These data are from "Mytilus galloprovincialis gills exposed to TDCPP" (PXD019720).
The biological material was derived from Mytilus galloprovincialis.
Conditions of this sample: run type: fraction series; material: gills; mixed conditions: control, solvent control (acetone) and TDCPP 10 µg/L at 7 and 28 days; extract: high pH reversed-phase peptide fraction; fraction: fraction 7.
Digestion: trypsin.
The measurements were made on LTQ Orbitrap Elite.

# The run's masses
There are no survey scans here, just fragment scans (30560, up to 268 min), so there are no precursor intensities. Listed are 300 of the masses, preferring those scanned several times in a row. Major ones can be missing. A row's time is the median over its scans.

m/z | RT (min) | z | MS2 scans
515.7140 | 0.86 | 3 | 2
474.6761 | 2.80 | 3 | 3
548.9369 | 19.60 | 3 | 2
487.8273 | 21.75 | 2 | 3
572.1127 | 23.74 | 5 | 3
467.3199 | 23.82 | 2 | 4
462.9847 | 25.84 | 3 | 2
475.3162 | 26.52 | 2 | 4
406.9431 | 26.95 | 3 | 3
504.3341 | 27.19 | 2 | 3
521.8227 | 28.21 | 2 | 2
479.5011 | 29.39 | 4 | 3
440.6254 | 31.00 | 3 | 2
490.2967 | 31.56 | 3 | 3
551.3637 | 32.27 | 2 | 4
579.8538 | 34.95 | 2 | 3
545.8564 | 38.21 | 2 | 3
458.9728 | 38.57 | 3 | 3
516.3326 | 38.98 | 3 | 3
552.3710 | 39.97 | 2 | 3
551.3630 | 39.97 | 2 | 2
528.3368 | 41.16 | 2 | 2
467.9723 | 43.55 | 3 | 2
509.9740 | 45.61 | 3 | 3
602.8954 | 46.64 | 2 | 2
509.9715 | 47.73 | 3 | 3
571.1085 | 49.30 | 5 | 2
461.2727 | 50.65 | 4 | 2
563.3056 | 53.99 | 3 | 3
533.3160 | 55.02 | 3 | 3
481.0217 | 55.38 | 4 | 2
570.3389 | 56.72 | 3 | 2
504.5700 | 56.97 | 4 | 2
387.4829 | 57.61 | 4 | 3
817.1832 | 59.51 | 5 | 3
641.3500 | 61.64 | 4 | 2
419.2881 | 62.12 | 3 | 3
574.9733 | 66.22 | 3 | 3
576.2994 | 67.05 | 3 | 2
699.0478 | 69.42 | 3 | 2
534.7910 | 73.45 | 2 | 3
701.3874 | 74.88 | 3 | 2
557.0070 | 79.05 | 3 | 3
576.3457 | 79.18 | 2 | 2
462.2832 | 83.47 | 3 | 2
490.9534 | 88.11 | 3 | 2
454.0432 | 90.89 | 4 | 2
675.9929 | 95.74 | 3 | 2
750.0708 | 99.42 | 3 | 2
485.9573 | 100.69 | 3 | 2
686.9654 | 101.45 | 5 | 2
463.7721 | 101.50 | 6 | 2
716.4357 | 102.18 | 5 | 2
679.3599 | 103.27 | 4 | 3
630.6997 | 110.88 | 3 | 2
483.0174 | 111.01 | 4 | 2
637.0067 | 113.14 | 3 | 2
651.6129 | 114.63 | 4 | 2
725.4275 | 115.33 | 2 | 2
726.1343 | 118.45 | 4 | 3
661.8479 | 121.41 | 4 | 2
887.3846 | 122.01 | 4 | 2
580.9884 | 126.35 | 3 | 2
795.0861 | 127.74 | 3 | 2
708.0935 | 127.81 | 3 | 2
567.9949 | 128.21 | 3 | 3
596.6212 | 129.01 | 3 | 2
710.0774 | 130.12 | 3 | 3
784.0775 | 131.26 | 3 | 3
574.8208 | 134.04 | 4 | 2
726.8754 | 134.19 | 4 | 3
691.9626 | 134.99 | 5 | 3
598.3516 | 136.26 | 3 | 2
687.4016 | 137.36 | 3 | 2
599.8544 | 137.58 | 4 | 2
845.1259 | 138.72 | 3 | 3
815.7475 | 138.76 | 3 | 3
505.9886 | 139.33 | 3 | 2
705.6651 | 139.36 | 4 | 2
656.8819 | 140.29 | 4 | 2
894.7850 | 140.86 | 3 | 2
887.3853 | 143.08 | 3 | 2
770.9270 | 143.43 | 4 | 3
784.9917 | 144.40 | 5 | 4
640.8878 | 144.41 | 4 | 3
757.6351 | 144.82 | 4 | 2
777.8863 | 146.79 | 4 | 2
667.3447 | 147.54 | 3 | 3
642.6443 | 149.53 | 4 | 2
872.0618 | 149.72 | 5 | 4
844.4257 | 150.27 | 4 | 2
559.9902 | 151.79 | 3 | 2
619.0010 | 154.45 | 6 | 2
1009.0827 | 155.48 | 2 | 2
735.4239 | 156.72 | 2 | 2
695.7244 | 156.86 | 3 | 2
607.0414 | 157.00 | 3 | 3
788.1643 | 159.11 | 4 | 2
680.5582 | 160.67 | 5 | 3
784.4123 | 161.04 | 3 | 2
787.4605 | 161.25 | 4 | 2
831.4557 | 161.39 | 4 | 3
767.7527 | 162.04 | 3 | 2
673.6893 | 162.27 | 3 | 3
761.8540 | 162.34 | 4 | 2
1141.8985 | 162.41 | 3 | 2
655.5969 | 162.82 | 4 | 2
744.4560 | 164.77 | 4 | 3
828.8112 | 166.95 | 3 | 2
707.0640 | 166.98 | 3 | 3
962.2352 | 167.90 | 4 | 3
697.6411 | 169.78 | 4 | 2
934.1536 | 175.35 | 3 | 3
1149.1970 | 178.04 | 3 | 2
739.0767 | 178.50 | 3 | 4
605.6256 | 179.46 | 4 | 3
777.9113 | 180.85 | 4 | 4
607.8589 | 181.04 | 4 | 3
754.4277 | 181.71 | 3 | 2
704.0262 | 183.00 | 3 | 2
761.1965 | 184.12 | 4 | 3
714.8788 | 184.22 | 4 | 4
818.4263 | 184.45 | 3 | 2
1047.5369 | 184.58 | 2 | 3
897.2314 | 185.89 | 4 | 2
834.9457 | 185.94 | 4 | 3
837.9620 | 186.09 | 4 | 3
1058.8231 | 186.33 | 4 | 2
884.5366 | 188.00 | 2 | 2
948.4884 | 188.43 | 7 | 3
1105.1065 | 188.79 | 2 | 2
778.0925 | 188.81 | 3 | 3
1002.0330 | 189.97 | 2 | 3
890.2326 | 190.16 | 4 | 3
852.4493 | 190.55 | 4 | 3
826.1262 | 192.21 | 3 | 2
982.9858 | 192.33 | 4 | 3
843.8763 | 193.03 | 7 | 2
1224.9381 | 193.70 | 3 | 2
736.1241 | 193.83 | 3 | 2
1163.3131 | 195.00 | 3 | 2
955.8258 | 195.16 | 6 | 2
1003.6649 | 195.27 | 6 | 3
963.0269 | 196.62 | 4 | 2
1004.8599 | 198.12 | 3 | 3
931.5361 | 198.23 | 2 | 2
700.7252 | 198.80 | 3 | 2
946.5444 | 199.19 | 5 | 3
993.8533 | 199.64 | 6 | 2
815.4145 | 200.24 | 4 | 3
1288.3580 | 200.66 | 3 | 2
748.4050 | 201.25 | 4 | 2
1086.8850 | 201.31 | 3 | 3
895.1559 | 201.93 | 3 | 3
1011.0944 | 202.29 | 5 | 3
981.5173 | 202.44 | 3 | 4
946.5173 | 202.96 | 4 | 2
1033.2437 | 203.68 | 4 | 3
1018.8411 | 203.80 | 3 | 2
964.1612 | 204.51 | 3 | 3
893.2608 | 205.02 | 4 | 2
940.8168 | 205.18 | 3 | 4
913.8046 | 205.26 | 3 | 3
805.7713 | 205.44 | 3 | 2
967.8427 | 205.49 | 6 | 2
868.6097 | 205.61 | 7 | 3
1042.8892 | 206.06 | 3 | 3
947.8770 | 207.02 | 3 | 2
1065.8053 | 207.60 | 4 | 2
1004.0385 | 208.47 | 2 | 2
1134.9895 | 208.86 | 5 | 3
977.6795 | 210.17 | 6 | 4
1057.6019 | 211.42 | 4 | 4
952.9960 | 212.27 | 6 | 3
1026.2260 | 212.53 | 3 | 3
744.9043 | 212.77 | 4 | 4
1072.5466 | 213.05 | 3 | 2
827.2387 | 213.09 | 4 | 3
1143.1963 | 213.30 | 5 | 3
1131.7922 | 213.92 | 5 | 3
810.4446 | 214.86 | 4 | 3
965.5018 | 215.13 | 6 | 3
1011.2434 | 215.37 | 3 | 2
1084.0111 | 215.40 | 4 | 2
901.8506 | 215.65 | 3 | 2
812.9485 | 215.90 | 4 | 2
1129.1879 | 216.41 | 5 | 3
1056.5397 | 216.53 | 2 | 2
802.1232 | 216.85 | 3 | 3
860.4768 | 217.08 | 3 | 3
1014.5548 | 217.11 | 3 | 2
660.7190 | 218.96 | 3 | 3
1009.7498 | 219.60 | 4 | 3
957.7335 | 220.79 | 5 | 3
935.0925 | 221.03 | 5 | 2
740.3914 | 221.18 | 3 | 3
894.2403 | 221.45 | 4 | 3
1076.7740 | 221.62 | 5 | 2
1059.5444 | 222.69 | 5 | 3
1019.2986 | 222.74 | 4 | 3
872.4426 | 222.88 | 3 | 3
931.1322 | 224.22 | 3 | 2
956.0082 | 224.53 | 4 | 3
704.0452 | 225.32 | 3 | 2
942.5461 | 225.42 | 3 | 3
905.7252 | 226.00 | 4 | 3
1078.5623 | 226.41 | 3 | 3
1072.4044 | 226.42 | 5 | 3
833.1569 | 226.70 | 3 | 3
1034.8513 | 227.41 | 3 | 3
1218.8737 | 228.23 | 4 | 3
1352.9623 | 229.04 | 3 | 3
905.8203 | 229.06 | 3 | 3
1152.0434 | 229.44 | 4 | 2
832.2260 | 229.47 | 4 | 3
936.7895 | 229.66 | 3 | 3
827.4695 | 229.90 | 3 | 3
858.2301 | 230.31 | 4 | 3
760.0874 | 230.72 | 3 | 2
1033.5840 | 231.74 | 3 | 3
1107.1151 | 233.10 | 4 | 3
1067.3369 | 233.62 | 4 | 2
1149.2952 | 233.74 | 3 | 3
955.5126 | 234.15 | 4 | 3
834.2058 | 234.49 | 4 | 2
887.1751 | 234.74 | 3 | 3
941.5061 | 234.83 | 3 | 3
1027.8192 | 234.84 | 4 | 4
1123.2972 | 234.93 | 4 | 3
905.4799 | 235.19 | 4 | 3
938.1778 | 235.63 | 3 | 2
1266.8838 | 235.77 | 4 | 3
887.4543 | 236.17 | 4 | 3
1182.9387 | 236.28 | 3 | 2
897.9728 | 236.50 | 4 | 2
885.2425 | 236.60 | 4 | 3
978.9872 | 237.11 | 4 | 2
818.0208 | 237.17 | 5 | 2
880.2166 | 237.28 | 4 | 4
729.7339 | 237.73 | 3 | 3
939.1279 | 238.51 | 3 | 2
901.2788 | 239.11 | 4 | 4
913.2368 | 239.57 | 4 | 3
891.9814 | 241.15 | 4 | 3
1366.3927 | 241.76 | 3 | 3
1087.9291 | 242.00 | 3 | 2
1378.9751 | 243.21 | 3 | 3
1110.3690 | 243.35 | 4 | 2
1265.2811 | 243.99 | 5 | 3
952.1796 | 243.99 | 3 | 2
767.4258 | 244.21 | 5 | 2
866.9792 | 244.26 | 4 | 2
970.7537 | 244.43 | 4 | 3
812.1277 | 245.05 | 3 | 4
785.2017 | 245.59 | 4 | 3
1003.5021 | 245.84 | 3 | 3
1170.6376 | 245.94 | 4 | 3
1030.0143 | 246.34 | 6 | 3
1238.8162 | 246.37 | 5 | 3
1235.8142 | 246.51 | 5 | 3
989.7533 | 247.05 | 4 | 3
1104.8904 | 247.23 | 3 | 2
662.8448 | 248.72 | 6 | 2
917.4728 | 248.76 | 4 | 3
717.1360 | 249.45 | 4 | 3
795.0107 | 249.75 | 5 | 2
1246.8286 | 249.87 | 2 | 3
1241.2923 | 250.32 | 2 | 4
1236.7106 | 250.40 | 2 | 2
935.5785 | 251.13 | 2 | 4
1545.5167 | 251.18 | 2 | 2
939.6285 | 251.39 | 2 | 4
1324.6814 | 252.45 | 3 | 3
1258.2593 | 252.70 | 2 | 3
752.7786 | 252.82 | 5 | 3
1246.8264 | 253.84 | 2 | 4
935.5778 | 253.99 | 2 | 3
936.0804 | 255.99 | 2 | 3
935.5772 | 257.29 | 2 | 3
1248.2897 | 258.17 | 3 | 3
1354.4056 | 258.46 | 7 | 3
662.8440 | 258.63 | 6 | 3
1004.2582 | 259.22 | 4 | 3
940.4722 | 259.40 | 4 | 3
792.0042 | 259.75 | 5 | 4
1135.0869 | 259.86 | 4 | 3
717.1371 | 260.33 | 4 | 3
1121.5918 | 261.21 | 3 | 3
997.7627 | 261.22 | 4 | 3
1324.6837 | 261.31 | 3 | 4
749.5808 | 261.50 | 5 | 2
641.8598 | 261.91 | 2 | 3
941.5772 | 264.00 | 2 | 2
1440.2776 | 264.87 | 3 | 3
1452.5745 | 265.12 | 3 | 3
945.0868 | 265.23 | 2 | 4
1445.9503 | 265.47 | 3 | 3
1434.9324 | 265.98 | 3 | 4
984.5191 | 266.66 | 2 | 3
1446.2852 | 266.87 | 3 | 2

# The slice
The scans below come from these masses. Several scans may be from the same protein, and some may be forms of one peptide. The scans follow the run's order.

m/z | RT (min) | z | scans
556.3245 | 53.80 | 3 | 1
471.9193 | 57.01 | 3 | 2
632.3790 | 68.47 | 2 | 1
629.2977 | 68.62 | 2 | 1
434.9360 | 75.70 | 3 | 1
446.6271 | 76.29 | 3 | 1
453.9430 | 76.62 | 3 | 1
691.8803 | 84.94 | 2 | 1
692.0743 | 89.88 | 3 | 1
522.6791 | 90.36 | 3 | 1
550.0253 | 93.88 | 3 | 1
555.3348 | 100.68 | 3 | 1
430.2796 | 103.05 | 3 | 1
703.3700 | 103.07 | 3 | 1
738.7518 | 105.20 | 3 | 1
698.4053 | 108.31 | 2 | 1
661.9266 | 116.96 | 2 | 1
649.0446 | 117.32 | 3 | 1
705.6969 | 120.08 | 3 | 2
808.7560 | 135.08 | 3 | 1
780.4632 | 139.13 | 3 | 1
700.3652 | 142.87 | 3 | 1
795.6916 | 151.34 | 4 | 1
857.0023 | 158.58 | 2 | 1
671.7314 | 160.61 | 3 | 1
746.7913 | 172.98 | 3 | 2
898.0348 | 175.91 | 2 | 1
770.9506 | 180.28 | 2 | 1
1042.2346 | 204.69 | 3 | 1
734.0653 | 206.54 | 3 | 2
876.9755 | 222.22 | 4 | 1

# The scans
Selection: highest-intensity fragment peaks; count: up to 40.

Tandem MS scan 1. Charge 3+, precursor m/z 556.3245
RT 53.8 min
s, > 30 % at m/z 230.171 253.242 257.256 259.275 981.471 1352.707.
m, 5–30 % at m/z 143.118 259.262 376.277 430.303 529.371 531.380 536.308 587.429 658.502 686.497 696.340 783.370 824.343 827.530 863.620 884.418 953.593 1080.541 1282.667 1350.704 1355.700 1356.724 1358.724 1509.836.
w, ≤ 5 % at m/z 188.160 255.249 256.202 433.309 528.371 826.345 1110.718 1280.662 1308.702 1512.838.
Marked peaks: y1 +K(+229.16) = 376.28; y2 +C(+57.02) = 536.31; y3 +C(+57.02) = 696.34; y4 +S = 783.37; y5 +T = 884.42; y6 +P = 981.47; y7 +V = 1080.54; b1 +(+229.16)-K(+229.16) = 587.43; b2 +V = 686.50; a2 = 658.50; cleaved tag = 230.17
Proposed sequence: (+229.16)-K(+229.16)VPTSC(+57.02)C(+57.02)K(+229.16)
Probability correct: 0.99

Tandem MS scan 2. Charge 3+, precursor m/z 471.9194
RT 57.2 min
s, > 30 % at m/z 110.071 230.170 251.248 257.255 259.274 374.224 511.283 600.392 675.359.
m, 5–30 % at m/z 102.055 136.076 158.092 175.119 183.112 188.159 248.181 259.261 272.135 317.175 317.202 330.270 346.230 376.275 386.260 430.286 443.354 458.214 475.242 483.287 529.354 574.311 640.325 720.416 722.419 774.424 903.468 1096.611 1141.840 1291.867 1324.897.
Marked peaks: y1 +R = 175.12; y3 +WN = 475.24; y4 +V = 574.31; y5 +T = 675.36; y6 +V = 774.42; y7 +E = 903.47; b1 +(+229.16)-S = 317.20; b2 +G = 374.22; b3 +H = 511.28; b4 +E = 640.33; y1-NH3 = 158.09; y2-NH3 = 272.14; y3-NH3 = 458.21; a2 = 346.23; a3 = 483.29; imm. E = 102.06; imm. H = 110.07; cleaved tag = 230.17
Proposed sequence: (+229.16)-SGHEVTVWNR
Probability correct: 0.99

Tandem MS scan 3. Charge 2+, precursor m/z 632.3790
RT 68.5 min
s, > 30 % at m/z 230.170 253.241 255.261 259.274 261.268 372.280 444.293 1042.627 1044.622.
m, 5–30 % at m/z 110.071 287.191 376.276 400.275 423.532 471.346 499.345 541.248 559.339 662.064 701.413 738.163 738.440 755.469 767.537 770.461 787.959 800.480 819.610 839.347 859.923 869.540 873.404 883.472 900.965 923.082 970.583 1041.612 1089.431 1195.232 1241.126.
Marked peaks: y1 +K(+229.16) = 376.28; b1 +(+229.16)-G = 287.19; b2 +I = 400.28; b3 +V = 499.35; y5-CH4SO = 701.41; y6-CH4SO = 800.48; a2 = 372.28; a3 = 471.35; cleaved tag = 230.17
Proposed sequence: (+229.16)-GIVGM(+15.99)ANK(+229.16)
Probability correct: 0.90

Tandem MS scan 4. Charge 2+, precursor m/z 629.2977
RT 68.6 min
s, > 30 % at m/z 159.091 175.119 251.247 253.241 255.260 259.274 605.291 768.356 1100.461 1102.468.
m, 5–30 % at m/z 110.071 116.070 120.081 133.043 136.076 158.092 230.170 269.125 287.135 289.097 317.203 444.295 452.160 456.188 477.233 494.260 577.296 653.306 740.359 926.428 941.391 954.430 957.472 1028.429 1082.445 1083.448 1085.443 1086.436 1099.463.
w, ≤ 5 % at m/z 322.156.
Marked peaks: y1 +R = 175.12; y4 +YWE = 653.31; y6 +C(+57.02)Q = 941.39; b1 +(+229.16)-S = 317.20; b2 +C(+57.02) = 477.23; b3 +Q = 605.29; b4 +Y = 768.36; b5 +W = 954.43; y1-NH3 = 158.09; y2-NH3 = 287.14; a3 = 577.30; a4 = 740.36; int. C(+57.02)QY = 452.16; imm. C(cam) = 133.04; imm. Y = 136.08; imm. W = 159.09; cleaved tag = 230.17
Proposed sequence: (+229.16)-SC(+57.02)QYWER
Probability correct: 0.99

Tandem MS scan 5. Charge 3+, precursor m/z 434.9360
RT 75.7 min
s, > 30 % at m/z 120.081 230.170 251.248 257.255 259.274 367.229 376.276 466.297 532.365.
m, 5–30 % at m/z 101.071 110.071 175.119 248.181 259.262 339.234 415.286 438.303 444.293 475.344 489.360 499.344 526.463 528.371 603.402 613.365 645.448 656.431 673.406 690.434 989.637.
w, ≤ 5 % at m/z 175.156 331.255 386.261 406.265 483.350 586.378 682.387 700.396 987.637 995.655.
Marked peaks: y1 +K(+229.16) = 376.28; y2 +L = 489.36; y3 +N = 603.40; y4 +S = 690.43; b1 +(+229.16)-H = 367.23; b2 +V = 466.30; b3 +F = 613.37; b4 +S = 700.40; y3-NH3 = 586.38; y4-NH3 = 673.41; b4-H2O = 682.39; a1 = 339.23; a2 = 438.30; imm. H = 110.07; imm. F = 120.08; cleaved tag = 230.17
Proposed sequence: (+229.16)-HVFSNLK(+229.16)
Probability correct: 0.99

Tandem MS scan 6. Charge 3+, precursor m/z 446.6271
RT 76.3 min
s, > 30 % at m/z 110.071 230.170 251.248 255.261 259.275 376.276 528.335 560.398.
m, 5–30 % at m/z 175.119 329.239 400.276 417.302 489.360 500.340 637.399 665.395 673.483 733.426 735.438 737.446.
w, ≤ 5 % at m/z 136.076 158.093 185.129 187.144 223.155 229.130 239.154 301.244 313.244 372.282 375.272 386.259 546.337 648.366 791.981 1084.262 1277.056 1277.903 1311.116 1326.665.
Marked peaks: y1 +K(+229.16) = 376.28; y2 +L = 489.36; y3 +A = 560.40; y4 +I = 673.48; b1 +(+229.16)-V = 329.24; b2 +A = 400.28; b3 +Q = 528.34; b4 +H = 665.40; b4-NH3 = 648.37; a1 = 301.24; a2 = 372.28; a3 = 500.34; a4 = 637.40; int. IA = 185.13; imm. H = 110.07; cleaved tag = 230.17
Proposed sequence: (+229.16)-VAQHIALK(+229.16)
Probability correct: 0.99

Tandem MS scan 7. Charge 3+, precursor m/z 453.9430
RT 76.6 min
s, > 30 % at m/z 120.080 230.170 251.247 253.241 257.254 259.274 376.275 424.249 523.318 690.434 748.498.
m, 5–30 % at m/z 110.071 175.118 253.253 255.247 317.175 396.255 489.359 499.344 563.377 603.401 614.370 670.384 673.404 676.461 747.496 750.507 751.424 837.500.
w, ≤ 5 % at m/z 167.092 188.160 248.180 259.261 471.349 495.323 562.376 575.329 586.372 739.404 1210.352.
Relative to scan 5, the neutral mass is about 57.02 Da heavier. The peaks in common include that scan's y1, y2, y3 and y4. Shifted by that mass: that scan's b1 to 424.25, b2 to 523.32, b3 to 670.38.
Marked peaks: y1 +K(+229.16) = 376.28; y2 +L = 489.36; y3 +N = 603.40; y4 +S = 690.43; y5 +F = 837.50; b1 +(+229.16)-H(+57.02) = 424.25; b2 +V = 523.32; b3 +F = 670.38; y2-H2O = 471.35; y3-NH3 = 586.37; y4-NH3 = 673.40; b4-H2O = 739.40; a1 = 396.26; a2 = 495.32; imm. H = 110.07; imm. F = 120.08; cleaved tag = 230.17
Proposed sequence: (+229.16)-H(+57.02)VFSNLK(+229.16)
Probability correct: 0.90

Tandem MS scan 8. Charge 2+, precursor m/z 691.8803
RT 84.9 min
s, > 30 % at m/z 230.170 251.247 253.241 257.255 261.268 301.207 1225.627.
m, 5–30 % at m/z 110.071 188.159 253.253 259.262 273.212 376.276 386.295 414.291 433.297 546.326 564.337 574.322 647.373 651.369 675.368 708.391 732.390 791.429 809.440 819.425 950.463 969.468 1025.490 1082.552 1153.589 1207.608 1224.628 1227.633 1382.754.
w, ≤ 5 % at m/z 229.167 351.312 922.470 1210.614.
Marked peaks: y1 +K(+229.16) = 376.28; y2 +G = 433.30; y3 +M = 564.34; y4 +S = 651.37; y5 +G = 708.39; y6 +T = 809.44; y7 +C(+57.02) = 969.47; y8 +L = 1082.55; b1 +(+229.16)-A = 301.21; b2 +L = 414.29; b3 +C(+57.02) = 574.32; b4 +T = 675.37; b5 +G = 732.39; b6 +S = 819.43; b7 +M = 950.46; y6-H2O = 791.43; a1 = 273.21; a2 = 386.30; a3 = 546.33; a4 = 647.37; a7 = 922.47; precursor = 1382.75; cleaved tag = 230.17
Proposed sequence: (+229.16)-ALC(+57.02)TGSMGK(+229.16)
Probability correct: 0.99

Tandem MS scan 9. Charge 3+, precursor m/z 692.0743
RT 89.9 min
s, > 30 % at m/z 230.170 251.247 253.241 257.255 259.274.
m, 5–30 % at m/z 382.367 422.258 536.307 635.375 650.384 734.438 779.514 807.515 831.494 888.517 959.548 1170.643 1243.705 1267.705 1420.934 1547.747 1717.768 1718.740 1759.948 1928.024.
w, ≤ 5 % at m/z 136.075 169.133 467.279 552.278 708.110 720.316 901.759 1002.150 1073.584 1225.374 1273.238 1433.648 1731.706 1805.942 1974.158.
Marked peaks: y2 +C(+57.02)K(+229.16) = 536.31; y3 +V = 635.38; y4 +V = 734.44; y5 +P = 831.49; y6 +G = 888.52; y7 +A = 959.55; y8 +N = 1073.58; y9 +P = 1170.64; y10 +P = 1267.71; b3 +(+229.16)-GYK(+229.16) = 807.52; b8 = 1243.71; a2 = 422.26; a3 = 779.51; imm. Y = 136.08; cleaved tag = 230.17
Proposed sequence: (+229.16)-GYK(+229.16)PPNAGPVVC(+57.02)K(+229.16)
Probability correct: 0.99

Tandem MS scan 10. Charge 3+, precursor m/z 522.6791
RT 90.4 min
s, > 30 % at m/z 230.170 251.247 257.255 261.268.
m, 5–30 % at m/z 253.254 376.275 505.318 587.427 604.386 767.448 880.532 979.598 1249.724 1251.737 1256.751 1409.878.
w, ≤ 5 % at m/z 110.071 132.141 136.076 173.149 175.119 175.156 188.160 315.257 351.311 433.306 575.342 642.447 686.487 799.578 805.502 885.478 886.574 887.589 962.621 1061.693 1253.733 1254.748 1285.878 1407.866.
Marked peaks: y1 +K(+229.16) = 376.28; y2 +E = 505.32; y3 +V = 604.39; y4 +Y = 767.45; y5 +I = 880.53; y6 +V = 979.60; b1 +(+229.16)-K(+229.16) = 587.43; b3 +VI = 799.58; imm. Y = 136.08; cleaved tag = 230.17
Proposed sequence: (+229.16)-K(+229.16)VIYVEK(+229.16)
Probability correct: 0.99

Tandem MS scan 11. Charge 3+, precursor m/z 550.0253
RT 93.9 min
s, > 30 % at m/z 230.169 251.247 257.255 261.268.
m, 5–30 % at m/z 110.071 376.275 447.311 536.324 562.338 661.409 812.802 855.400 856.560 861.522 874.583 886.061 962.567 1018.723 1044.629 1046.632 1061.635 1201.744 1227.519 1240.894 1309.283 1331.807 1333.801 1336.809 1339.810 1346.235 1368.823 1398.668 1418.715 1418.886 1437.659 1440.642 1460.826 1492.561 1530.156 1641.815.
Marked peaks: y1 +K(+229.16) = 376.28; y2 +A = 447.31; y3 +D = 562.34; y4 +V = 661.41; y6 +SL = 861.52; y7 +T = 962.57; y8 +V = 1061.64; b4 = 874.58; b7 +LVD = 1201.74; b4-H2O = 856.56; cleaved tag = 230.17
Proposed sequence: (+229.16)-K(+229.16)VTSLVDAK(+229.16)
Probability correct: 0.99

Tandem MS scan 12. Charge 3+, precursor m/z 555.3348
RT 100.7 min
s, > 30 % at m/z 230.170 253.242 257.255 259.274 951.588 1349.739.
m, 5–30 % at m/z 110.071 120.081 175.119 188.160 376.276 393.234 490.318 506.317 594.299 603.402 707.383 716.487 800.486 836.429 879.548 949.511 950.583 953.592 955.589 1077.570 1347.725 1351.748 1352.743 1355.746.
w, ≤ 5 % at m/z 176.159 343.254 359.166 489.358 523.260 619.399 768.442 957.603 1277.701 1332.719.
Marked peaks: y1 +R = 175.12; y4 +FNS = 523.26; y5 +A = 594.30; y6 +I = 707.38; y7 +E = 836.43; y8 +L = 949.51; y9 +Q = 1077.57; y3-NH3 = 359.17; imm. F = 120.08; cleaved tag = 230.17
Proposed sequence: (+229.16)-K(+229.16)QLEIAFNSR
Probability correct: 0.90

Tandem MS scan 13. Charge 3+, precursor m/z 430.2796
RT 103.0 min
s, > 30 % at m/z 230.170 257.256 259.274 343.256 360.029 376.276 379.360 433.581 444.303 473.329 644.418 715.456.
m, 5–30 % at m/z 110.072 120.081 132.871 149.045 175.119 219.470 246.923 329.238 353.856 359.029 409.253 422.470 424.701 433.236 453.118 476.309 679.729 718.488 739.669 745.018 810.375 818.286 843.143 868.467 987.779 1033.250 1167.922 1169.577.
Marked peaks: y1 +K(+229.16) = 376.28; y2 +P = 473.33; b1 +(+229.16)-L = 343.26; b2 +T = 444.30; b4 +IS = 644.42; b5 +A = 715.46; cleaved tag = 230.17
Proposed sequence: (+229.16)-LTISATPK(+229.16)
Probability correct: 0.99

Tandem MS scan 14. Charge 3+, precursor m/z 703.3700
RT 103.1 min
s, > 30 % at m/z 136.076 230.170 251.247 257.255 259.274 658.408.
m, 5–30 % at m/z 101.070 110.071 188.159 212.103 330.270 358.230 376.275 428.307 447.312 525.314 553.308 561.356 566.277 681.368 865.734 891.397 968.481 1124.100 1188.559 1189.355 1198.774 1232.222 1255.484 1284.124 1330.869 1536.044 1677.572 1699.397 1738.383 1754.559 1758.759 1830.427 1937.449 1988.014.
Marked peaks: y1 +K(+229.16) = 376.28; y2 +A = 447.31; y3 +N = 561.36; y4 +P = 658.41; b2 +(+229.16)-WH = 553.31; b3 +Q = 681.37; b6 +TAD = 968.48; b7 2+ +Y = 566.28; b8 +G = 1188.56; a2 = 525.31; int. PN = 212.10; imm. Q = 101.07; imm. H = 110.07; imm. Y = 136.08; cleaved tag = 230.17
Proposed sequence: (+229.16)-WHQTADYGYVPNAK(+229.16)
Probability correct: 0.99

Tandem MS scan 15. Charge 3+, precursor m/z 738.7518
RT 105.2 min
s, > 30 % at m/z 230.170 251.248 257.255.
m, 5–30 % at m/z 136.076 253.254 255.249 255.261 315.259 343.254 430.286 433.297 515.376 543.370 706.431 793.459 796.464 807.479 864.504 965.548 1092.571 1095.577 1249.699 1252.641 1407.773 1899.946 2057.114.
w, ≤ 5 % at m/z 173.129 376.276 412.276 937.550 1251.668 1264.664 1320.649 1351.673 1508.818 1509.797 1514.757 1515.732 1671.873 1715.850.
Marked peaks: y1 +K(+229.16) = 376.28; y2 +G = 433.30; y7 = 1249.70; y9 +GT = 1407.77; y10 +T = 1508.82; y11 +Y = 1671.87; b1 +(+229.16)-I = 343.25; b2 +S = 430.29; b3 +I = 543.37; b4 +Y = 706.43; b5 +T = 807.48; b6 +G = 864.50; b7 +T = 965.55; b10 +PSD = 1264.66; b2-H2O = 412.28; a1 = 315.26; a3 = 515.38; a7 = 937.55; imm. Y = 136.08; cleaved tag = 230.17
Proposed sequence: (+229.16)-ISIYTGTPSDC(+57.02)K(+229.16)GK(+229.16)
Probability correct: 0.99

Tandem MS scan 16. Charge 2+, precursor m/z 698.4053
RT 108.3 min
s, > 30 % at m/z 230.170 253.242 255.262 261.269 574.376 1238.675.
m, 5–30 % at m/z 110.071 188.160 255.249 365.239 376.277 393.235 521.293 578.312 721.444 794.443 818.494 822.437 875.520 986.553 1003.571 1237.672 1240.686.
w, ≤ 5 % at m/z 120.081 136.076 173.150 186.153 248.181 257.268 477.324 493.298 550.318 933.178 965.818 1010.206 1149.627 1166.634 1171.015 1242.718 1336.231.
Marked peaks: y1 +K(+229.16) = 376.28; y2 +T = 477.32; y3 +P = 574.38; y4 +F = 721.44; y5 +P = 818.49; y6 +G = 875.52; y7 +Q = 1003.57; b1 +(+229.16)-Y = 393.24; b2 +Q = 521.29; b3 +G = 578.31; b5 +PF = 822.44; y7-NH3 = 986.55; a1 = 365.24; a2 = 493.30; a3 = 550.32; a5 = 794.44; imm. F = 120.08; imm. Y = 136.08; cleaved tag = 230.17
Proposed sequence: (+229.16)-YQGPFPTK(+229.16)
Probability correct: 0.99

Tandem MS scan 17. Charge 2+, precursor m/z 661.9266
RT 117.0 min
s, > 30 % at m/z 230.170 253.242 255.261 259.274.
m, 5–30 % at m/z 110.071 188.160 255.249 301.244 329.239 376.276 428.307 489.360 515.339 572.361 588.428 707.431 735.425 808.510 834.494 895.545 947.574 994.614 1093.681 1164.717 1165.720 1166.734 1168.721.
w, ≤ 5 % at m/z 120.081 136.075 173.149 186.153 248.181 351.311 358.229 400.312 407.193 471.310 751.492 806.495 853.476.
Marked peaks: y1 +K(+229.16) = 376.28; y2 +I = 489.36; y3 +V = 588.43; y4 +Y = 751.49; y5 +G = 808.51; y6 +S = 895.55; y7 +V = 994.61; b1 +(+229.16)-V = 329.24; b2 +V = 428.31; b3 +S = 515.34; b4 +G = 572.36; b5 +Y = 735.43; b6 +V = 834.49; b7 +I = 947.57; a1 = 301.24; a2 = 400.31; a5 = 707.43; a6 = 806.50; int. VSGY = 407.19; imm. Y = 136.08; cleaved tag = 230.17
Proposed sequence: (+229.16)-VVSGYVIK(+229.16)
Probability correct: 0.99

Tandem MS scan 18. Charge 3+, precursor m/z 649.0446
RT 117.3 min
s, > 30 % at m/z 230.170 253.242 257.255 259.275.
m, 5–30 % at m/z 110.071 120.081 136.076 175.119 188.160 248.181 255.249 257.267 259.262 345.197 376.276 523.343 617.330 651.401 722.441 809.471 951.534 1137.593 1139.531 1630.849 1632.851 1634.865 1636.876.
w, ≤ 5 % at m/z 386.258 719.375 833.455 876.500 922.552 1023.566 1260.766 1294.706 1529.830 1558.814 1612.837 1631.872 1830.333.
Marked peaks: y1 +K(+229.16) = 376.28; y2 +F = 523.34; y4 +GA = 651.40; y5 +A = 722.44; y6 +S = 809.47; y7 +I = 922.55; b3 +(+229.16)-C(+57.02)K(+229.16)E = 876.50; b4 +F = 1023.57; b7 +ISA = 1294.71; imm. F = 120.08; cleaved tag = 230.17
Proposed sequence: (+229.16)-C(+57.02)K(+229.16)EFISAGAFK(+229.16)
Probability correct: 0.90

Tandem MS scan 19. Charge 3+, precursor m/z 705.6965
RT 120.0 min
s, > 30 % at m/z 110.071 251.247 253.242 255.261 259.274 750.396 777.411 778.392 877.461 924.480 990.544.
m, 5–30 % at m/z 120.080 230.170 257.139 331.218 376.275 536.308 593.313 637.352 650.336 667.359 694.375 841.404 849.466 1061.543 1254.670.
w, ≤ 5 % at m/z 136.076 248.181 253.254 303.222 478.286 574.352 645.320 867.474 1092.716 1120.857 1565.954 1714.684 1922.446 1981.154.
Marked peaks: y1 +K(+229.16) = 376.28; y2 +C(+57.02) = 536.31; y3 +T = 637.35; y4 +G = 694.38; y5 +M(+15.99) = 841.40; b1 +(+229.16)-T = 331.22; b2 +F = 478.29; b3 +D = 593.31; b4 +G = 650.34; b5 +Q = 778.39; b6 +V = 877.46; b7 +L = 990.54; y5-CH4SO = 777.41; y6-CH4SO = 924.48; y7-CH4SO = 1061.54; a1 = 303.22; a5 = 750.40; a6 = 849.47; imm. H = 110.07; imm. F = 120.08; cleaved tag = 230.17
Proposed sequence: (+229.16)-TFDGQVLHFM(+15.99)GTC(+57.02)K(+229.16)
Probability correct: 0.99

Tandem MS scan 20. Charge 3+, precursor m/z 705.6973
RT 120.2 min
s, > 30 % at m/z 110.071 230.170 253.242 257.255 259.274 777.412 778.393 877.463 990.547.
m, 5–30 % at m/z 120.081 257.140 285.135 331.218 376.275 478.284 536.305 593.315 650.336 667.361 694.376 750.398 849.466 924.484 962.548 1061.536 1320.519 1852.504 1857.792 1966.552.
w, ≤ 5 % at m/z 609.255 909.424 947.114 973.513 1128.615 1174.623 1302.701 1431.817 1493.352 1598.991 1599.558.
The same precursor as scan 19 and at about the same time. Recurring here: that scan's b3, b4, b5, b6, b7, y1, y2 and y4.
Marked peaks: y1 +K(+229.16) = 376.28; y2 +C(+57.02) = 536.31; y4 +GT = 694.38; b1 +(+229.16)-T = 331.22; b2 +F = 478.28; b3 +D = 593.32; b4 +G = 650.34; b5 +Q = 778.39; b6 +V = 877.46; b7 +L = 990.55; y5-CH4SO = 777.41; y6-CH4SO = 924.48; y7-CH4SO = 1061.54; y8-CH4SO = 1174.62; b7-NH3 = 973.51; a5 = 750.40; a6 = 849.47; a7 = 962.55; int. HF-CO = 257.14; int. HF = 285.14; imm. H = 110.07; imm. F = 120.08; cleaved tag = 230.17
Proposed sequence: (+229.16)-TFDGQVLHFM(+15.99)GTC(+57.02)K(+229.16)
Probability correct: 0.99

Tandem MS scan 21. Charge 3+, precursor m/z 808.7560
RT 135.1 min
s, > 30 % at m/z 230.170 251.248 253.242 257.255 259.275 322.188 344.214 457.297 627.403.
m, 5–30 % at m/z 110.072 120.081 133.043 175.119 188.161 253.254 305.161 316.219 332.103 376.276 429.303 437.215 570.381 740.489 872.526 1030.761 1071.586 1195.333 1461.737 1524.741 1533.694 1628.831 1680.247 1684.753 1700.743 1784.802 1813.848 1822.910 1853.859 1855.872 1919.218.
Marked peaks: y1 +R = 175.12; y2 +F = 322.19; y3 +D = 437.22; y11 = 1524.74; b1 +(+229.16)-N = 344.21; b2 +L = 457.30; b3 +I = 570.38; b4 +G = 627.40; b5 +L = 740.49; b8 +C(+57.02)GN = 1071.59; y2-NH3 = 305.16; a1 = 316.22; a2 = 429.30; int. C(+57.02)GN = 332.10; imm. F = 120.08; imm. C(cam) = 133.04; cleaved tag = 230.17
Proposed sequence: (+229.16)-NLIGLC(+57.02)GNC(+57.02)NGIK(+229.16)DDFR
Probability correct: 0.99

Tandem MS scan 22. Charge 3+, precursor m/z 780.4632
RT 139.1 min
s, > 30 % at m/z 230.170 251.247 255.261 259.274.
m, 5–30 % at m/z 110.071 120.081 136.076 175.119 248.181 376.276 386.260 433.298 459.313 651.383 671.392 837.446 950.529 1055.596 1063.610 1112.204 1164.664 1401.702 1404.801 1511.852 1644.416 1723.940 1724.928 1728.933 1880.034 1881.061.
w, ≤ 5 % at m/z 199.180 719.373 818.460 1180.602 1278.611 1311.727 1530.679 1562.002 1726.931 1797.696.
Marked peaks: y1 +R = 175.12; y5 = 651.38; y7 +GE = 837.45; y8 +I = 950.53; y9 +L = 1063.61; y10 +T = 1164.66; y11 +F = 1311.73; y14 +PDK(+229.16) = 1881.06; b2 +TK(+229.16) = 459.31; b4 +PD = 671.39; int. PDK(+229.16)FT = 818.46; imm. F = 120.08; imm. Y = 136.08; cleaved tag = 230.17
Proposed sequence: TK(+229.16)PDK(+229.16)FTLIGESYLIR
Probability correct: 0.99

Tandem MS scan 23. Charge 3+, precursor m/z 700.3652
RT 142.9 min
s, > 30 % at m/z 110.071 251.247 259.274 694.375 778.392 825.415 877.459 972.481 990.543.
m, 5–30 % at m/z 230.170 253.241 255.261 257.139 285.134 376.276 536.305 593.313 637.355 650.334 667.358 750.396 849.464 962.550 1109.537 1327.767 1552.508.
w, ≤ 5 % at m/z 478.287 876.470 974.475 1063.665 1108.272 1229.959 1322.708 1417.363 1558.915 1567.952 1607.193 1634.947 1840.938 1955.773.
Relative to scan 19, this peptide measures about 15.99 Da lighter. Recurring here: scan 19's b4, b5, b6, b7, y1, y2, y3 and y4. Moved by the same mass: that scan's y5 to 825.42.
Marked peaks: y1 +K(+229.16) = 376.28; y2 +C(+57.02) = 536.31; y3 +T = 637.36; y4 +G = 694.38; y5 +M = 825.42; y6 +F = 972.48; y7 +H = 1109.54; b2 +(+229.16)-TF = 478.29; b3 +D = 593.31; b4 +G = 650.33; b5 +Q = 778.39; b6 +V = 877.46; b7 +L = 990.54; a5 = 750.40; a6 = 849.46; a7 = 962.55; int. HF-CO = 257.14; int. HF = 285.13; imm. H = 110.07; cleaved tag = 230.17
Proposed sequence: (+229.16)-TFDGQVLHFMGTC(+57.02)K(+229.16)
Probability correct: 0.99

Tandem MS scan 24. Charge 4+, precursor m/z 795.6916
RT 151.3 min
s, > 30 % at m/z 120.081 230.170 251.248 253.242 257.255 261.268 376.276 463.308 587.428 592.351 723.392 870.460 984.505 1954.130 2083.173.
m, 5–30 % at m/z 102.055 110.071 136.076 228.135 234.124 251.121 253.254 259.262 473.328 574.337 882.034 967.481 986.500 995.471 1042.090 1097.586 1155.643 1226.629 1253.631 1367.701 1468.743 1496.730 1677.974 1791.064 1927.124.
Marked peaks: y1 +K(+229.16) = 376.28; y2 +S = 463.31; y3 +E = 592.35; y4 +M = 723.39; y5 +F = 870.46; y6 +N = 984.51; y7 +I = 1097.59; y8 +E = 1226.63; b1 +(+229.16)-K(+229.16) = 587.43; b9 = 1677.97; b10 +L = 1791.06; b11 +Y = 1954.13; b12 +E = 2083.17; b12 2+ = 1042.09; b14 2+ +IN = 1155.64; y3-H2O = 574.34; y6-NH3 = 967.48; int. IN = 228.14; imm. E = 102.06; imm. F = 120.08; imm. Y = 136.08; cleaved tag = 230.17
Proposed sequence: (+229.16)-K(+229.16)PFSAK(+229.16)DESLYEINFMESK(+229.16)
Probability correct: 0.99

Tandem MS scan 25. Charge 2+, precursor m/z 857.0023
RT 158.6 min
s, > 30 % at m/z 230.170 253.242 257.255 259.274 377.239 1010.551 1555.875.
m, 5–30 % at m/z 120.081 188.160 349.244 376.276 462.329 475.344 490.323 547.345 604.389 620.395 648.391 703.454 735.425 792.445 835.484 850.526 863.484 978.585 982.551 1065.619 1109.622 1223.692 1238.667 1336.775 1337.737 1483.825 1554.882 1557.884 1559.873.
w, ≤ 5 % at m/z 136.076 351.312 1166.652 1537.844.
Marked peaks: y1 +K(+229.16) = 376.28; y2 +V = 475.34; y3 +E = 604.39; y4 +V = 703.45; y5 +F = 850.53; y7 +GA = 978.59; y8 +S = 1065.62; y9 +T = 1166.65; y10 +G = 1223.69; y11 +L = 1336.78; b1 +(+229.16)-F = 377.24; b2 +L = 490.32; b3 +G = 547.35; b4 +T = 648.39; b5 +S = 735.43; b6 +G = 792.45; b7 +A = 863.48; b8 +F = 1010.55; b9 +V = 1109.62; b10 +E = 1238.67; b11 +V = 1337.74; a1 = 349.24; a2 = 462.33; a4 = 620.40; a7 = 835.48; a8 = 982.55; imm. F = 120.08; cleaved tag = 230.17
Proposed sequence: (+229.16)-FLGTSGAFVEVK(+229.16)
Probability correct: 0.99

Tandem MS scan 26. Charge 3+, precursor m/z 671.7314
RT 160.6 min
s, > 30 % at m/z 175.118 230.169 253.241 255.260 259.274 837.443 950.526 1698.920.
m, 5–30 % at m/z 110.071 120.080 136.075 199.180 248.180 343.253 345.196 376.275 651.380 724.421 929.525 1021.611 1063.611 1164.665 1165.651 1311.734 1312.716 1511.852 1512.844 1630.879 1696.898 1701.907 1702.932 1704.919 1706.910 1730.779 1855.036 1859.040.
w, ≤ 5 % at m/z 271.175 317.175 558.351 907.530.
Relative to scan 22, the neutral mass is about 326.20 Da lighter. Shared peaks include that scan's y1, y5, y7, y8, y9, y10 and y11. Shifted by that mass: scan 22's b4 to 345.20 (b1 here).
Marked peaks: y1 +R = 175.12; y5 = 651.38; y7 +GE = 837.44; y8 +I = 950.53; y9 +L = 1063.61; y10 +T = 1164.67; y11 +F = 1311.73; b1 +(+229.16)-D = 345.20; y2-NH3 = 271.18; imm. F = 120.08; imm. Y = 136.08; cleaved tag = 230.17
Proposed sequence: (+229.16)-DK(+229.16)FTLIGESYLIR
Probability correct: 0.99

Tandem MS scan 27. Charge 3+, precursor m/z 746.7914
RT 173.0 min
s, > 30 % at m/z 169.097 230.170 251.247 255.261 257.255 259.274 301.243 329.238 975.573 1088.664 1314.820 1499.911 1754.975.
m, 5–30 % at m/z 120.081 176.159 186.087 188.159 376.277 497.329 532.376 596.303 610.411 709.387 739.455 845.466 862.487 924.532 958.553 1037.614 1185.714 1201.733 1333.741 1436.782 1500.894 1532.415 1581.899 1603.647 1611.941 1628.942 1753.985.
Marked peaks: y1 +K(+229.16) = 376.28; y2 +R = 532.38; y6 = 862.49; y7 +L = 975.57; y8 +I = 1088.66; y9 +I = 1201.73; y10 +L = 1314.82; y12 +GQ = 1499.91; y13 +E = 1628.94; b1 +(+229.16)-V = 329.24; b3 +PA = 497.33; b4 +L = 610.41; b5 +E = 739.46; b7 +GQ = 924.53; b8 +L = 1037.61; y6-NH3 = 845.47; y7-NH3 = 958.55; y13-NH3 = 1611.94; a1 = 301.24; int. PA = 169.10; int. GQ = 186.09; int. PALEGQ = 596.30; cleaved tag = 230.17
Proposed sequence: (+229.16)-VPALEGQLIILASGDRK(+229.16)
Probability correct: 0.99

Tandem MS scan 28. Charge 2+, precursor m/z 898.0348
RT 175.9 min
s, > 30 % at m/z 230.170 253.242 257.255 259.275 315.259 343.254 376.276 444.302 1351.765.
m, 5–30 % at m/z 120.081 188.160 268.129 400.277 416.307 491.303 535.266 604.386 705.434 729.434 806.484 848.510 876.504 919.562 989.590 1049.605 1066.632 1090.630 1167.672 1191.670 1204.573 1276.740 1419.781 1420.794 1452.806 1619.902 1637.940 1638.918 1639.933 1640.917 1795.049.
Marked peaks: y1 +K(+229.16) = 376.28; y2 +D = 491.30; y3 +I = 604.39; y4 +T = 705.43; y5 +T = 806.48; y6 +L = 919.56; y7 +F = 1066.63; y8 +T = 1167.67; y10 +PS = 1351.77; y11 +T = 1452.81; b1 +(+229.16)-L = 343.25; b2 +T = 444.30; b5 +PST = 729.43; b6 +F = 876.50; b7 +L = 989.59; b8 +T = 1090.63; b9 +T = 1191.67; b11 +ID = 1419.78; y7-NH3 = 1049.61; a1 = 315.26; a2 = 416.31; a6 = 848.51; precursor = 1795.05; imm. F = 120.08; cleaved tag = 230.17; b11 iso1 = 1420.79
Proposed sequence: (+229.16)-LTPSTFLTTIDK(+229.16)
Probability correct: 0.99

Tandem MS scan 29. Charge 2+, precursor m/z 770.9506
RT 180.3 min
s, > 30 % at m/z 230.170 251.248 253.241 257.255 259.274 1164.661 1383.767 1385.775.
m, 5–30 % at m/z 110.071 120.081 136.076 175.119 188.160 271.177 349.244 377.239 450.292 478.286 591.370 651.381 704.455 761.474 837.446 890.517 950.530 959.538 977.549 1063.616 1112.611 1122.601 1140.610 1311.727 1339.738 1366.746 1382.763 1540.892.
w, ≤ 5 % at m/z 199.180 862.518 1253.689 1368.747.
Relative to scan 26, the neutral mass is about 472.29 Da lighter. Recurring here: scan 26's y1, y5, y7, y8, y9 and y10.
Marked peaks: y1 +R = 175.12; y5 = 651.38; y7 +GE = 837.45; y8 +I = 950.53; y9 +L = 1063.62; y10 +T = 1164.66; b1 +(+229.16)-F = 377.24; b2 +T = 478.29; b3 +L = 591.37; b4 +I = 704.46; b5 +G = 761.47; b6 +E = 890.52; b7 +S = 977.55; b8 +Y = 1140.61; b9 +L = 1253.69; y2-NH3 = 271.18; b7-H2O = 959.54; b8-H2O = 1122.60; a1 = 349.24; a2 = 450.29; a6 = 862.52; a8 = 1112.61; precursor = 1540.89; imm. F = 120.08; imm. Y = 136.08; cleaved tag = 230.17
Proposed sequence: (+229.16)-FTLIGESYLIR
Probability correct: 0.99

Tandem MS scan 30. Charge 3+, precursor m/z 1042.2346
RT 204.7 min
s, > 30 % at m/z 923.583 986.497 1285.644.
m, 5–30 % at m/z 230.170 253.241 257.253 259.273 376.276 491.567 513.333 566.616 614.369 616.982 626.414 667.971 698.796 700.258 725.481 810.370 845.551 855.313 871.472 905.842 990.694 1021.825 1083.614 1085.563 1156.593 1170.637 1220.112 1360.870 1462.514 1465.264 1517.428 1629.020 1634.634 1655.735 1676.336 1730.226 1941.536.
Marked peaks: y1 +K(+229.16) = 376.28; y2 +H = 513.33; y3 +I = 626.41; y4 +V = 725.48; y6 +PT = 923.58; y7 +C(+57.02) = 1083.61; y8 +S = 1170.64; b4 = 614.37; b6 +QE = 871.47; b7 +D = 986.50; b8 +V = 1085.56; b9 +A = 1156.59; b10 +E = 1285.64; cleaved tag = 230.17
Proposed sequence: (+229.16)-VGLDQEDVAEVLSLGSLSC(+57.02)PTVIHK(+229.16)
Probability correct: 0.99

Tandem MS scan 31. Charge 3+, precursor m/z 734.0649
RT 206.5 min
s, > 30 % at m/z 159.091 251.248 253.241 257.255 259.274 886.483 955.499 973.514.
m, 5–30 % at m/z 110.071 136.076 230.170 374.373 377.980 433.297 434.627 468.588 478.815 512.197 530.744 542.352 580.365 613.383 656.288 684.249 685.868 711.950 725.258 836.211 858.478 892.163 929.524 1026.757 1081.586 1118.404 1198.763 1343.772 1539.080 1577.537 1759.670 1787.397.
Marked peaks: y2 +GK(+229.16) = 433.30; y3 +F = 580.37; b3 +(+229.16)-QAL = 542.35; b4 +A = 613.38; b7 +SDA = 886.48; b8 +S = 973.51; b8-H2O = 955.50; imm. Y = 136.08; imm. W = 159.09; cleaved tag = 230.17
Proposed sequence: (+229.16)-QALASDASWIANYFGK(+229.16)
Probability correct: 0.90

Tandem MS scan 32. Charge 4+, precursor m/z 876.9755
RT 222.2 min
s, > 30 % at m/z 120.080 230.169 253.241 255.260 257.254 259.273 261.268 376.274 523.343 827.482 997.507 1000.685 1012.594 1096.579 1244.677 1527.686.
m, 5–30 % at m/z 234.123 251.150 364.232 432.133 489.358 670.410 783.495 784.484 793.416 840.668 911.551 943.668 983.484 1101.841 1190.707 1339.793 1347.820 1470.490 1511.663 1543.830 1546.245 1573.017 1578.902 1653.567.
Marked peaks: y1 +K(+229.16) = 376.27; y4 +PLK(+229.16) = 943.67; y5 +G = 1000.69; y8 +AEF = 1347.82; b2 +LH = 251.15; b3 +I = 364.23; b7 = 793.42; b9 +FG = 997.51; b10 +V = 1096.58; b14 = 1527.69; int. NDSD = 432.13; imm. F = 120.08; cleaved tag = 230.17
Proposed sequence: LHISNLDFGVNDSDIQELFAEFGPLK(+229.16)K(+229.16)
Probability correct: 0.90

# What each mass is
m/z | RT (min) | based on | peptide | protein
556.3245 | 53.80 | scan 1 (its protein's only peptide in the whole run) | (+229.16)-K(+229.16)VPTSC(+57.02)C(+57.02)K(+229.16) | Tetraspanin (A0A8B6G3X7) (rests on one peptide)
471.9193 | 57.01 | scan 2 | (+229.16)-SGHEVTVWNR | Cytokine-like nuclear factor N-PAC (A0A8B6GPA0)
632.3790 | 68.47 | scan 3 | (+229.16)-GIVGM(+15.99)ANK(+229.16) | Peptidyl-prolyl cis-trans isomerase-like 6 (A0A8B6E5K7)
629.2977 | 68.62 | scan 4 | (+229.16)-SC(+57.02)QYWER | Uncharacterized protein (A0A8B6CJ24)
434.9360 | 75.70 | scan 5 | (+229.16)-HVFSNLK(+229.16) | Uncharacterized protein (A0A8B6CJ24)
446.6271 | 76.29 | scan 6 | (+229.16)-VAQHIALK(+229.16) | dual-specificity kinase (A0A8B6G6K2)
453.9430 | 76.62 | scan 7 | (+229.16)-H(+57.02)VFSNLK(+229.16) | Uncharacterized protein (A0A8B6CJ24)
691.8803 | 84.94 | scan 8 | (+229.16)-ALC(+57.02)TGSMGK(+229.16) | Peptidyl-prolyl cis-trans isomerase-like 6 (A0A8B6E5K7)
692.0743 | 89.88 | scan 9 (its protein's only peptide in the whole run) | (+229.16)-GYK(+229.16)PPNAGPVVC(+57.02)K(+229.16) | Poly [ADP-ribose] polymerase (A0A8B6D7V5) (rests on one peptide)
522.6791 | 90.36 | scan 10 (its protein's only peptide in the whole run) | (+229.16)-K(+229.16)VIYVEK(+229.16) | Uncharacterized protein (A0A8B6G8A3) (rests on one peptide)
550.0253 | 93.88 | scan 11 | (+229.16)-K(+229.16)VTSLVDAK(+229.16) | Dolichyl-diphosphooligosaccharide--protein glycosyltransferase subunit 2 (A0A8B6DX16)
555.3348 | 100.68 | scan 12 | (+229.16)-K(+229.16)QLEIAFNSR | Patched 1 (A0A8B6DY98)
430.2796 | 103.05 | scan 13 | (+229.16)-LTISATPK(+229.16) | Dolichyl-diphosphooligosaccharide--protein glycosyltransferase subunit 2 (A0A8B6DX16)
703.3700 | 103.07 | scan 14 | (+229.16)-WHQTADYGYVPNAK(+229.16) | Sialate O-acetylesterase (A0A8B6FQ59)
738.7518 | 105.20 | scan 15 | (+229.16)-ISIYTGTPSDC(+57.02)K(+229.16)GK(+229.16) | Uncharacterized protein (A0A8B6CJ24)
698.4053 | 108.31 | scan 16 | (+229.16)-YQGPFPTK(+229.16) | Sialate O-acetylesterase (A0A8B6FQ59)
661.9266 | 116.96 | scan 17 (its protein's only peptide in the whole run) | (+229.16)-VVSGYVIK(+229.16) | peptidylglycine monooxygenase (A0A8B6CK42) (rests on one peptide)
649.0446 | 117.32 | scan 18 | (+229.16)-C(+57.02)K(+229.16)EFISAGAFK(+229.16) | Cytokine-like nuclear factor N-PAC (A0A8B6GPA0)
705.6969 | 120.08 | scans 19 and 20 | (+229.16)-TFDGQVLHFM(+15.99)GTC(+57.02)K(+229.16) | Uncharacterized protein (A0A8B6CJ24)
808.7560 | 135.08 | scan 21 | (+229.16)-NLIGLC(+57.02)GNC(+57.02)NGIK(+229.16)DDFR | Uncharacterized protein (A0A8B6CJ24)
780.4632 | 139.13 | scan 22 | TK(+229.16)PDK(+229.16)FTLIGESYLIR | Uncharacterized protein (A0A8B6CJ24)
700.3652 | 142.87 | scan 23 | (+229.16)-TFDGQVLHFMGTC(+57.02)K(+229.16) | Uncharacterized protein (A0A8B6CJ24)
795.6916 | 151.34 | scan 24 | (+229.16)-K(+229.16)PFSAK(+229.16)DESLYEINFMESK(+229.16) | Dolichyl-diphosphooligosaccharide--protein glycosyltransferase subunit 2 (A0A8B6DX16)
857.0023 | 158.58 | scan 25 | (+229.16)-FLGTSGAFVEVK(+229.16) | Dolichyl-diphosphooligosaccharide--protein glycosyltransferase subunit 2 (A0A8B6DX16)
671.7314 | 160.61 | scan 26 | (+229.16)-DK(+229.16)FTLIGESYLIR | Uncharacterized protein (A0A8B6CJ24)
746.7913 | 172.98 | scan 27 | (+229.16)-VPALEGQLIILASGDRK(+229.16) | Cytokine-like nuclear factor N-PAC (A0A8B6GPA0)
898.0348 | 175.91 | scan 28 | (+229.16)-LTPSTFLTTIDK(+229.16) | Dolichyl-diphosphooligosaccharide--protein glycosyltransferase subunit 2 (A0A8B6DX16)
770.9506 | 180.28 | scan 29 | (+229.16)-FTLIGESYLIR | Uncharacterized protein (A0A8B6CJ24)
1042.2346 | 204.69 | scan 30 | (+229.16)-VGLDQEDVAEVLSLGSLSC(+57.02)PTVIHK(+229.16) | Cytokine-like nuclear factor N-PAC (A0A8B6GPA0)
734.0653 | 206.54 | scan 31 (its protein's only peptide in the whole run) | (+229.16)-QALASDASWIANYFGK(+229.16) | NIPSNAP domain-containing protein (A0A8B6ETJ7) (rests on one peptide)
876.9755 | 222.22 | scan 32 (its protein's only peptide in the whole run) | LHISNLDFGVNDSDIQELFAEFGPLK(+229.16)K(+229.16) | THO complex subunit 4 (A0A8B6CH34) (rests on one peptide)

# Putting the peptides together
- Scans 2, 18, 27 and 30: 4 peptides of Cytokine-like nuclear factor N-PAC (MGAL_10B076947, A0A8B6GPA0). These scans cover residues 111-120, 125-135, 214-230 and 284-308 of its 312 residues.
- Scans 3 and 8: 2 peptides of Peptidyl-prolyl cis-trans isomerase-like 6 (MGAL_10B087508, A0A8B6E5K7). These scans cover residues 159-167 and 234-241 of its 306 residues.
- Scans 4, 5, 7, 15, 19, 20, 21, 22, 23, 26 and 29: 8 peptides of Uncharacterized protein (MGAL_10B067132, A0A8B6CJ24). These scans cover residues 77-90, 132-145, 251-267, 276-291, 559-565 and 571-577 of its 736 residues.
- Scans 11, 13, 24, 25 and 28: 5 peptides of Dolichyl-diphosphooligosaccharide--protein glycosyltransferase subunit 2 (MGAL_10B046486, A0A8B6DX16). These scans cover residues 20-31, 73-81, 319-337, 345-352 and 358-369 of its 652 residues.
- Scans 14 and 16: 2 peptides of Sialate O-acetylesterase (MGAL_10B088044, A0A8B6FQ59). These scans cover residues 346-359 and 409-416 of its 546 residues.